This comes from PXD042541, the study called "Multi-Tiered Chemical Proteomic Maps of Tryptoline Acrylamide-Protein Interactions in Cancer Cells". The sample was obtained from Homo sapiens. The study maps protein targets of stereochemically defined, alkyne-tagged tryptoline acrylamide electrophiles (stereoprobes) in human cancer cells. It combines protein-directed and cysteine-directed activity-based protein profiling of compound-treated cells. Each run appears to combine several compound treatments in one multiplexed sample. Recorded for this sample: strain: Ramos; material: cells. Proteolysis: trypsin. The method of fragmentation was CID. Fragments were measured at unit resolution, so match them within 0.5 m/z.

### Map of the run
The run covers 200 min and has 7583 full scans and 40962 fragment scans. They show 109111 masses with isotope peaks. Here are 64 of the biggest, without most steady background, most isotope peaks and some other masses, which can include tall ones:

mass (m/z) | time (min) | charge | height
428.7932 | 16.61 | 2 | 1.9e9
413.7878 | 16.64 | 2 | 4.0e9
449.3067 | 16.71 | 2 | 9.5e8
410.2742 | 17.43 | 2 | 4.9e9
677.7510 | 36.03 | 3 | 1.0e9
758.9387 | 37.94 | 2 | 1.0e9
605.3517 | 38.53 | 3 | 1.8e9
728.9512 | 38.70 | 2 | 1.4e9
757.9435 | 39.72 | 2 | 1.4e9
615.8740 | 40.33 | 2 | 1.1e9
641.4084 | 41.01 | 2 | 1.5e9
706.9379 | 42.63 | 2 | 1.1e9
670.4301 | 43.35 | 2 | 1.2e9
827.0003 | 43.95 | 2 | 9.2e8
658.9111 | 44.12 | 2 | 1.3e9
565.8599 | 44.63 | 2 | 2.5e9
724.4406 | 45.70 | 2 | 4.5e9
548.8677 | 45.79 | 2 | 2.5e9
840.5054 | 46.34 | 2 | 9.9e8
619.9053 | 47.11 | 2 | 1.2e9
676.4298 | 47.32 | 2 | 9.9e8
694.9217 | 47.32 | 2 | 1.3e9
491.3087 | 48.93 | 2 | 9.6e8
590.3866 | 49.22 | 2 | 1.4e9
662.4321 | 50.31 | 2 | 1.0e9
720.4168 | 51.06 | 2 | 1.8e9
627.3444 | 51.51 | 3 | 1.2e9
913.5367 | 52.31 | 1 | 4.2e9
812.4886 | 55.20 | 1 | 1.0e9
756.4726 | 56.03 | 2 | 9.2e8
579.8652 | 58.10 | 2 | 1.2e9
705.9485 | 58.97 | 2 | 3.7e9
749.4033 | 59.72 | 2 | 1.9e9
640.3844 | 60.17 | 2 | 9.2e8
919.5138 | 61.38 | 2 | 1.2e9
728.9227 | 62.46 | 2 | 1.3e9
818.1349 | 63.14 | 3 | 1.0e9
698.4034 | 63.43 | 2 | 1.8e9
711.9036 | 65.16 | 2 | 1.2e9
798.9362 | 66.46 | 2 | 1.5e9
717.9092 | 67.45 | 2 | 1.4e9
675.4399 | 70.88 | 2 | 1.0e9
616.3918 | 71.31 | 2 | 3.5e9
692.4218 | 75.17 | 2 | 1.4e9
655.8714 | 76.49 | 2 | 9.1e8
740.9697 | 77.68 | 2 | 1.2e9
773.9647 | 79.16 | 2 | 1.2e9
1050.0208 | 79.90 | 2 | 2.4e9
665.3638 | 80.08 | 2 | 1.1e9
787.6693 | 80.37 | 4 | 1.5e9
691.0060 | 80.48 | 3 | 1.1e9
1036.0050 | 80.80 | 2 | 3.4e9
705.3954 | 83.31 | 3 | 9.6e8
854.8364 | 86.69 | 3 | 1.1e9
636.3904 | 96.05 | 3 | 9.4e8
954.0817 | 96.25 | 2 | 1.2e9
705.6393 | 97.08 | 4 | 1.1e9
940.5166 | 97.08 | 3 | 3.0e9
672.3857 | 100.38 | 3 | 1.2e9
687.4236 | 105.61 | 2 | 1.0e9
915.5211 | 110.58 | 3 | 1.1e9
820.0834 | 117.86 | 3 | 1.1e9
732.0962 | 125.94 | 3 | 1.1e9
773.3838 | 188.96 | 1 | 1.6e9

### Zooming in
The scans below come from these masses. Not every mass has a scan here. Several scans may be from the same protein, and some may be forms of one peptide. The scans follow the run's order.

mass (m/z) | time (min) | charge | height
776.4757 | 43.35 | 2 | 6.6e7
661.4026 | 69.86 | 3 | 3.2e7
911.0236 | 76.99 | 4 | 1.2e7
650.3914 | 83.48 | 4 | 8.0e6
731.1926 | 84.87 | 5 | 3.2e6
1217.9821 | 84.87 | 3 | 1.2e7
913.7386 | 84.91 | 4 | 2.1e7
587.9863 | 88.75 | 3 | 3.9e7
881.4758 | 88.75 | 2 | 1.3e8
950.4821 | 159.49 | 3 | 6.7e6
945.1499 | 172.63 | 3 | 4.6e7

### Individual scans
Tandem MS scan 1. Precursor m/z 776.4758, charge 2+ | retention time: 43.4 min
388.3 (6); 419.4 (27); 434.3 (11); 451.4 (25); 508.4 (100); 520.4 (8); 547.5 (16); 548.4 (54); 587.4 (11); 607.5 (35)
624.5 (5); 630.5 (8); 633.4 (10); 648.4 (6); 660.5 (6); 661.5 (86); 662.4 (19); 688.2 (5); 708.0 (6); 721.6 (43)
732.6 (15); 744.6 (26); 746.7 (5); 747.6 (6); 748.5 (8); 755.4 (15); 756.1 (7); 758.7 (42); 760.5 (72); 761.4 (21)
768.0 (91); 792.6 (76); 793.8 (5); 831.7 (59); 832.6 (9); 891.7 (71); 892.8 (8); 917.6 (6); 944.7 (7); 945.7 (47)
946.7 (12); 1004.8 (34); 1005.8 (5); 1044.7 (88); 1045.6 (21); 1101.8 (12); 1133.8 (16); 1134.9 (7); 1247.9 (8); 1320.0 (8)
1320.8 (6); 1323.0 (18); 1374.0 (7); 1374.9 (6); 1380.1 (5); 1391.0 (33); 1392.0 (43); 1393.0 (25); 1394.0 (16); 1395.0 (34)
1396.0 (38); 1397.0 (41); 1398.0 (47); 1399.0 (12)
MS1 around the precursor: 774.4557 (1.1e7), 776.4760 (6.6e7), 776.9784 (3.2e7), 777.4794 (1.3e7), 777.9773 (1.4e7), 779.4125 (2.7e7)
Assignments: y(2) (508.4), b(7) (1044.7), b(3) (661.5), y(5) (792.6), b(4) (760.5), y(6) (891.7), b(5) (831.7), b(2) (548.4), b(6) (945.7), y(4) (721.6), y(3) (607.5), y(7) (1004.8), b(1) (419.4), y(1) (451.4), b(7) M+1 (1045.6), b(4) M+1 (761.4), b(3) M+1 (662.4), y(8) (1133.8), a(4) (732.6), b(8) (1101.8), b(6) M+1 (946.7), y(1)-17 (434.3), a(3) (633.4), b(5) M+1 (832.6), a(2) (520.4), y(6) M+1 (892.8), y(8) M+1 (1134.9), a(6) (917.6), y(7) M+1 (1005.8), y(5) M+1 (793.8)
Candidates:
- [TMTpro]-NEIVANVGK[TMTpro] (confident)
From: Leucine-rich repeat flightless-interacting protein 1 (LRRFIP1, Q32MZ4)

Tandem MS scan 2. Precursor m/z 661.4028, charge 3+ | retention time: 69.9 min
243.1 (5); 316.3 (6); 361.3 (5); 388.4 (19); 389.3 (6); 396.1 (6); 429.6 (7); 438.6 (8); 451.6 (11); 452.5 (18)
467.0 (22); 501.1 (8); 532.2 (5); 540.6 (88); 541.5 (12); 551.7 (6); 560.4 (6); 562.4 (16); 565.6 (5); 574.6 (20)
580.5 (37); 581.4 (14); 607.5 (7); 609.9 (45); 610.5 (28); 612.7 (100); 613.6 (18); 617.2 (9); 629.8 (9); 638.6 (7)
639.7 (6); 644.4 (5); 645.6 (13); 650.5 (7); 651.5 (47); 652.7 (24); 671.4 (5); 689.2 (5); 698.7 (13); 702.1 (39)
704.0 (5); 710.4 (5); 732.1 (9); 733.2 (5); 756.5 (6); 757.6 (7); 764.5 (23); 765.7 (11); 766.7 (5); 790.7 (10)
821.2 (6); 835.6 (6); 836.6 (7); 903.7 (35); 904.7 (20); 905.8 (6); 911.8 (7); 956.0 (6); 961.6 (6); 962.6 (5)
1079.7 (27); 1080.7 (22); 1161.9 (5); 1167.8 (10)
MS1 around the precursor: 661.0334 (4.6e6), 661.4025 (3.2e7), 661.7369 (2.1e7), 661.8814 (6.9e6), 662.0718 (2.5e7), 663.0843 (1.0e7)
Assignments: b(11)(3+) (612.7), y(7)(2+) (540.6), y(3) (651.5), b(8)(2+) (609.9), b(10)(2+) (702.1), y(2) (580.5), b(5) (903.7), y(7) (1079.7), y(3) M+1 (652.7), y(4) (764.5), y(7) M+1 (1080.7), b(7)(2+) (574.6), b(5) M+1 (904.7), b(5)(2+) (452.5), y(2)-18 (562.4), y(2) M+1 (581.4), b(6)(2+) (501.1), y(8)(2+) (756.5), y(9)(2+) (821.2), y(5) (835.6), b(2) (243.1)
Candidates:
- IEVEK[TMTpro]PFAIAK[TMTpro]E (confident)
From: Peptidyl-prolyl cis-trans isomerase B (PPIB, P23284)

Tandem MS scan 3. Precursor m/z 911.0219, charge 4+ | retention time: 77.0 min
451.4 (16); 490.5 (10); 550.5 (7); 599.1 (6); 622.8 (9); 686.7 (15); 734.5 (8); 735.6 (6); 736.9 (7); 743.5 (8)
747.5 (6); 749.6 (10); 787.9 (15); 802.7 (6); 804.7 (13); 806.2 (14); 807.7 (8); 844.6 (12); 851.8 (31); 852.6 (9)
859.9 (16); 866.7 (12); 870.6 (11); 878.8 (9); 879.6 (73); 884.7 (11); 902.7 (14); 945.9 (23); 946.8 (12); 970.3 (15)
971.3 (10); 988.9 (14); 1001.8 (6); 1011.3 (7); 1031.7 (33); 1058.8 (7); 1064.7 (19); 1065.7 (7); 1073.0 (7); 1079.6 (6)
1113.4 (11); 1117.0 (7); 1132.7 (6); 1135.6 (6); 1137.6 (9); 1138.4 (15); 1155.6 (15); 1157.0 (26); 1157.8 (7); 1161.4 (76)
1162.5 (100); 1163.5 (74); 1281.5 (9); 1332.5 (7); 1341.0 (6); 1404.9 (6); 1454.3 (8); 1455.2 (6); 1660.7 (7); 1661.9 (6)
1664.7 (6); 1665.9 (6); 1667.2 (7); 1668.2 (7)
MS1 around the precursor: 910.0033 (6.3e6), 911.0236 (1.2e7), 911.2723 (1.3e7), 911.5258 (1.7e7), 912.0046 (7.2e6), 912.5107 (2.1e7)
Assignments: b(18)(3+) (1031.7), b(9)(2+) (851.8), b(16)(3+) (945.9), y(1) (451.4), y(11)(2+) (970.3), b(6)(2+) (686.7), y(8)(2+) (806.2), b(17)(3+) (988.9), b(15)(3+) (902.7), b(2) (866.7), y(9)(2+) (870.6), y(7)(2+) (749.6), b(3)(2+) (490.5), b(5)(2+) (622.8), y(16)(2+) (1281.5), b(7)(2+) (743.5), y(4) (807.7), y(2) (550.5), y(14)(2+) (1135.6)
Candidates:
- [TMTpro]-K[TMTpro]ELTYQNTDLSEIK[TMTpro]EEEQVK[TMTpro] (confident)
From: Leucine-rich repeat flightless-interacting protein 1 (LRRFIP1, Q32MZ4)

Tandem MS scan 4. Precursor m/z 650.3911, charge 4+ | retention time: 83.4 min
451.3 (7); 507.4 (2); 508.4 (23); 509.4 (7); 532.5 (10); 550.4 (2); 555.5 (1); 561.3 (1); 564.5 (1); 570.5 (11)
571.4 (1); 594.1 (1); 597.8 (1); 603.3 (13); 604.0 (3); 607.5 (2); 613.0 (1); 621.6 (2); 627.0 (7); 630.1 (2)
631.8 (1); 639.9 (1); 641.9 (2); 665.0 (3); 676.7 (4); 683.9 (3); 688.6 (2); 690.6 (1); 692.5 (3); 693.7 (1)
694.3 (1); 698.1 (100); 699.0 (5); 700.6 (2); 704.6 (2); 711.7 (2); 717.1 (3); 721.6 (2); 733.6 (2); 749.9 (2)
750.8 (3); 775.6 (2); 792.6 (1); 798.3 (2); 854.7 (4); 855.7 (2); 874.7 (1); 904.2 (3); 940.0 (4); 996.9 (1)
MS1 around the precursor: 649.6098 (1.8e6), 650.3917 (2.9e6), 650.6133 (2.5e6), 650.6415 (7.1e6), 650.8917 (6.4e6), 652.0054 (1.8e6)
Assignments: y(2) (508.4), y(2) M+1 (509.4), y(1) (451.3), b(10)(2+) (854.7), b(11)(2+) (904.2)
Candidates:
- [TMTpro]-ASEVEVK[TMTpro]NEIVANVGK[TMTpro] (confident)
From: Leucine-rich repeat flightless-interacting protein 1 (LRRFIP1, Q32MZ4)

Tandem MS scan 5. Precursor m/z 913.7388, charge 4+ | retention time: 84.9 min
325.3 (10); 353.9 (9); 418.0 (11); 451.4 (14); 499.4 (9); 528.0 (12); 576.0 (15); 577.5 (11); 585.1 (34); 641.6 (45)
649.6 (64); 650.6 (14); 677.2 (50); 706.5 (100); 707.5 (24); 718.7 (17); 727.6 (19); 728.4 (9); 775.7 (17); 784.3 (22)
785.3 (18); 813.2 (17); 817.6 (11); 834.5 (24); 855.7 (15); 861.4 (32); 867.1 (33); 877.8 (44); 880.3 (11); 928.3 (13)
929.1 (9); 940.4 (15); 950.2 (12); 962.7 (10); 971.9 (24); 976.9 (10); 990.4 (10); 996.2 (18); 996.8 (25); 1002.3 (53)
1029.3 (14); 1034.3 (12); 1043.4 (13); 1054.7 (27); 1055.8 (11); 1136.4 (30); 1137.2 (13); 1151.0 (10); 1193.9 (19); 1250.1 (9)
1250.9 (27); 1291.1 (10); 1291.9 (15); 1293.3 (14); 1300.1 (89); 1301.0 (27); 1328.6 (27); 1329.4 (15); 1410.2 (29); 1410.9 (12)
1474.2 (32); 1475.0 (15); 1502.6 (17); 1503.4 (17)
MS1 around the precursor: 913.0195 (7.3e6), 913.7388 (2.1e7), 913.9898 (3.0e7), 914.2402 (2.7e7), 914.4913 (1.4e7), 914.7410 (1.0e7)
Assignments: y(4) (706.5), b(22)(2+) (1300.1), y(3) (649.6), b(10)(2+) (677.2), b(9)(2+) (641.6), b(14)(2+) (877.8), b(8)(2+) (585.1), b(25)(2+) (1474.2), b(19)(2+) (1136.4), b(24)(2+) (1410.2), y(7) (1054.7), b(23)(2+) (1328.6), y(5) (834.5), b(16)(2+) (971.9), b(11)(2+) (727.6), b(26)(2+) (1502.6), b(13)(2+) (813.2), y(3) M+1 (650.6), b(17)(2+) (1029.3), y(1) (451.4), y(17)(2+) (1043.4), b(15)(2+) (928.3), y(7)(2+) (528.0), y(15)(2+) (950.2), y(5)-17 (817.6), y(8)(2+) (577.5), y(7) M+1 (1055.8), y(5)(2+) (418.0), b(16)-18(2+) (962.7), y(19)(2+) (1151.0), y(3)(2+) (325.3), y(4)(2+) (353.9), b(2) (499.4), b(21)(2+) (1250.1)
Candidates:
- [TMTpro]-HGIILNSEIATNGETSDTLNNVGYQGPTK[TMTpro] (confident)
From: Leucine-rich repeat flightless-interacting protein 1 (LRRFIP1, Q32MZ4)

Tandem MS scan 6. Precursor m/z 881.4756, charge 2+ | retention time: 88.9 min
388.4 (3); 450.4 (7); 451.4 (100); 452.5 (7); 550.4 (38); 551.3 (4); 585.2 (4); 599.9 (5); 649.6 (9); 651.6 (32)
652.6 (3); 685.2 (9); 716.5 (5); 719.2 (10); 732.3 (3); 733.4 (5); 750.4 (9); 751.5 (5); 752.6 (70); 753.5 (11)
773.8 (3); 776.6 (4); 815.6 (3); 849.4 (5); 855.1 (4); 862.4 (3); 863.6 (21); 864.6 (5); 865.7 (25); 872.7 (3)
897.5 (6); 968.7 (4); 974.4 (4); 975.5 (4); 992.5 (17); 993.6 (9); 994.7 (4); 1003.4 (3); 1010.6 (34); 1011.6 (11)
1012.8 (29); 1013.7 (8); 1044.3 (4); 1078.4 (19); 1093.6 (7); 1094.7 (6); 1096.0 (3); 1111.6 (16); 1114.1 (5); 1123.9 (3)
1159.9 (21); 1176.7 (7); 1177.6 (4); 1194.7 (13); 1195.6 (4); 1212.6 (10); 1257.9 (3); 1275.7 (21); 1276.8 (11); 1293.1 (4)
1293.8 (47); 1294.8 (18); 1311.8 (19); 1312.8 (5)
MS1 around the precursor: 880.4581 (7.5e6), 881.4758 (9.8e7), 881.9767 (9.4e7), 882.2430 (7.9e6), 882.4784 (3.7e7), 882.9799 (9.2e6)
Assignments: y(1) (451.4), y(4) (752.6), b(12)-18 (1293.8), y(2) (550.4), b(9) (1010.6), y(3) (651.6), y(6) (1012.8), y(5) (865.7), y(7) (1159.9), b(12) (1311.8), b(12)-18 M+1 (1294.8), b(9)-18 (992.5), b(10) (1111.6), b(11)-18 (1194.7), y(4) M+1 (753.5), b(9) M+1 (1011.6), b(11) (1212.6), b(7) (750.4), y(6) M+1 (1013.7), b(10)-18 (1093.6), y(1) M+1 (452.5), b(8) (897.5), b(12) M+1 (1312.8), b(7)-17 (733.4), b(7) M+1 (751.5), y(10)(2+) (716.5), y(2) M+1 (551.3), y(3) M+1 (652.6), parent-18(2+) (872.7), b(7)-18 (732.3), b(4) (388.4)
Candidates:
- DTNGSQFFITTVK[TMTpro] (confident)
From: Peptidyl-prolyl cis-trans isomerase B (PPIB, P23284)

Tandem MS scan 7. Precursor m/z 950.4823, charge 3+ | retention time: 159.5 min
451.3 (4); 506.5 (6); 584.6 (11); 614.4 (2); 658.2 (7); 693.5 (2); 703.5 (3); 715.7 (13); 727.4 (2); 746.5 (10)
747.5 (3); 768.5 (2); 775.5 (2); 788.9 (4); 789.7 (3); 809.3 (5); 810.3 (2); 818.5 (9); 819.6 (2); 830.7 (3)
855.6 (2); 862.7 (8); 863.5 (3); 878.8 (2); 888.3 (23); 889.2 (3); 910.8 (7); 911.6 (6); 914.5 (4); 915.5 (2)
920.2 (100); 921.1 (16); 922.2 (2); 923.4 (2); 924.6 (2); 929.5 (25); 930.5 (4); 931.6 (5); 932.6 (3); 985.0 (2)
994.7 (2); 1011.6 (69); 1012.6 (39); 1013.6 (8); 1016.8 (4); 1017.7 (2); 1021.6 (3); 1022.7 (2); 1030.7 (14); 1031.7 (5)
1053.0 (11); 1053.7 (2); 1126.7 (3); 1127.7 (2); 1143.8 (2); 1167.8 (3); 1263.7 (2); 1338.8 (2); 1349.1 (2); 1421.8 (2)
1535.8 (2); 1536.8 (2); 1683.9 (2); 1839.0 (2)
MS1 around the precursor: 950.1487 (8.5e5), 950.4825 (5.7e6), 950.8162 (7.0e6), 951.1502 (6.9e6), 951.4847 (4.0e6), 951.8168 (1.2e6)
Assignments: b(13)(2+) (920.2), y(9) (1011.6), y(9) M+1 (1012.6), b(7) (1030.7), b(10)(2+) (715.7), b(16)(2+) (1053.0), b(8)(2+) (584.6), y(6) (746.5), b(5) (818.5), b(12)(2+) (862.7), y(9)(2+) (506.5), b(7) M+1 (1031.7), b(6) (931.6), y(17)(2+) (1016.8), y(8) (914.5), b(11)(2+) (788.9), y(6) M+1 (747.5), b(4) (703.5), y(10) (1126.7), b(6) M+1 (932.6), b(8) (1167.8), y(8) M+1 (915.5), y(9)-17 (994.7), y(13) (1535.8), y(13)(2+) (768.5), b(13) (1839.0), b(5) M+1 (819.6), y(13) M+1 (1536.8), y(10) M+1 (1127.7)
Candidates:
- [TMTpro]-LGIDDLVHFDFM[Oxidation]DPPAPETLMR (confident)
From: ATP-dependent RNA helicase DHX15 (DHX15, O43143)

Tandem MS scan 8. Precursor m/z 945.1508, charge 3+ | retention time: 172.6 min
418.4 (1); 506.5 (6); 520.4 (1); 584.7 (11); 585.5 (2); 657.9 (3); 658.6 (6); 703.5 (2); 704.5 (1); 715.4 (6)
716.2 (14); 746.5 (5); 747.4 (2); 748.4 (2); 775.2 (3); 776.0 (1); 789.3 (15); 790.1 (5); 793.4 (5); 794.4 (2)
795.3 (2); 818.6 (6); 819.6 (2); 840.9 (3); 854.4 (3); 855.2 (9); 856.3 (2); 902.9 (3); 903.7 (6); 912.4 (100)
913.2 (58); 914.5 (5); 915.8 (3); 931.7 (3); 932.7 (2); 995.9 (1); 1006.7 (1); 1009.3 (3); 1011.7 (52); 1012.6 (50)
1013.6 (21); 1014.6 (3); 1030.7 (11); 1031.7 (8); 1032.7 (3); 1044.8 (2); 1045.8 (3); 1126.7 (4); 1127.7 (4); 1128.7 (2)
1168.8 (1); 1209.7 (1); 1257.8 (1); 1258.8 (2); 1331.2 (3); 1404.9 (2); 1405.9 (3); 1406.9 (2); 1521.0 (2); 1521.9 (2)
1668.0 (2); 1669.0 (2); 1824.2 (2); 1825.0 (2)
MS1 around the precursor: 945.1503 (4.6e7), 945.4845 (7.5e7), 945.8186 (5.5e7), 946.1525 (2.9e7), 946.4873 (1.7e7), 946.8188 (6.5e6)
Compared with scan 7, the neutral mass is about 15.99 Da lighter. The peaks in common include that scan's b(8)(2+), b(10)(2+), b(11)(2+), y(6), y(8), y(9), y(9)(2+) and y(10). Shifted by that mass, divided by the ion's charge: that scan's b(12)(2+) to 854.4, b(13)(2+) to 912.4, b(16)(2+) to 1044.8.
Assignments: b(13)(2+) (912.4), y(9) (1011.7), b(11)(2+) (789.3), b(7) (1030.7), b(8)(2+) (584.7), b(7) M+1 (1031.7), b(10)(2+) (715.4), y(9)(2+) (506.5), b(5) (818.6), y(6) (746.5), y(8) (914.5), y(10) (1126.7), b(12)(2+) (854.4), b(15)(2+) (1009.3), b(6) (931.7), b(9)(2+) (657.9), b(5) M+1 (819.6), b(4) (703.5), y(6) M+1 (747.4), b(16)(2+) (1044.8), b(6) M+1 (932.7), y(11) (1257.8), b(1) (418.4), b(4) M+1 (704.5), y(4) (520.4)
Candidates:
- [TMTpro]-LGIDDLVHFDFMDPPAPETLMR (confident)
From: ATP-dependent RNA helicase DHX15 (DHX15, O43143)

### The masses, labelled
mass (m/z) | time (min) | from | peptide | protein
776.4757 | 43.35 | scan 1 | [TMTpro]-NEIVANVGK[TMTpro] | LRRFIP1
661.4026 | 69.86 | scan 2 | IEVEK[TMTpro]PFAIAK[TMTpro]E | PPIB
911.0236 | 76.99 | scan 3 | [TMTpro]-K[TMTpro]ELTYQNTDLSEIK[TMTpro]EEEQVK[TMTpro] | LRRFIP1
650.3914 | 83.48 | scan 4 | [TMTpro]-ASEVEVK[TMTpro]NEIVANVGK[TMTpro] | LRRFIP1
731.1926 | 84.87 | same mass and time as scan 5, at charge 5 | [TMTpro]-HGIILNSEIATNGETSDTLNNVGYQGPTK[TMTpro] | LRRFIP1
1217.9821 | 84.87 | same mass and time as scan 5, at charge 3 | [TMTpro]-HGIILNSEIATNGETSDTLNNVGYQGPTK[TMTpro] | LRRFIP1
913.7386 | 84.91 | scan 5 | [TMTpro]-HGIILNSEIATNGETSDTLNNVGYQGPTK[TMTpro] | LRRFIP1
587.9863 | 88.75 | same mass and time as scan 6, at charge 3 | DTNGSQFFITTVK[TMTpro] | PPIB
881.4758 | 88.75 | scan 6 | DTNGSQFFITTVK[TMTpro] | PPIB
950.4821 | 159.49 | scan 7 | [TMTpro]-LGIDDLVHFDFM[Oxidation]DPPAPETLMR | DHX15
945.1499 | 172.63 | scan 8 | [TMTpro]-LGIDDLVHFDFMDPPAPETLMR | DHX15

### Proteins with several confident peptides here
- Scans 1, 3, 4 and 5: 4 peptides of Leucine-rich repeat flightless-interacting protein 1 (LRRFIP1, Q32MZ4). These scans cover residues 251-279, 299-314 and 593-612 of its 808 residues.
- Scans 2 and 6: 2 peptides of Peptidyl-prolyl cis-trans isomerase B (PPIB, P23284). These scans cover residues 146-158 and 205-216 of its 216 residues.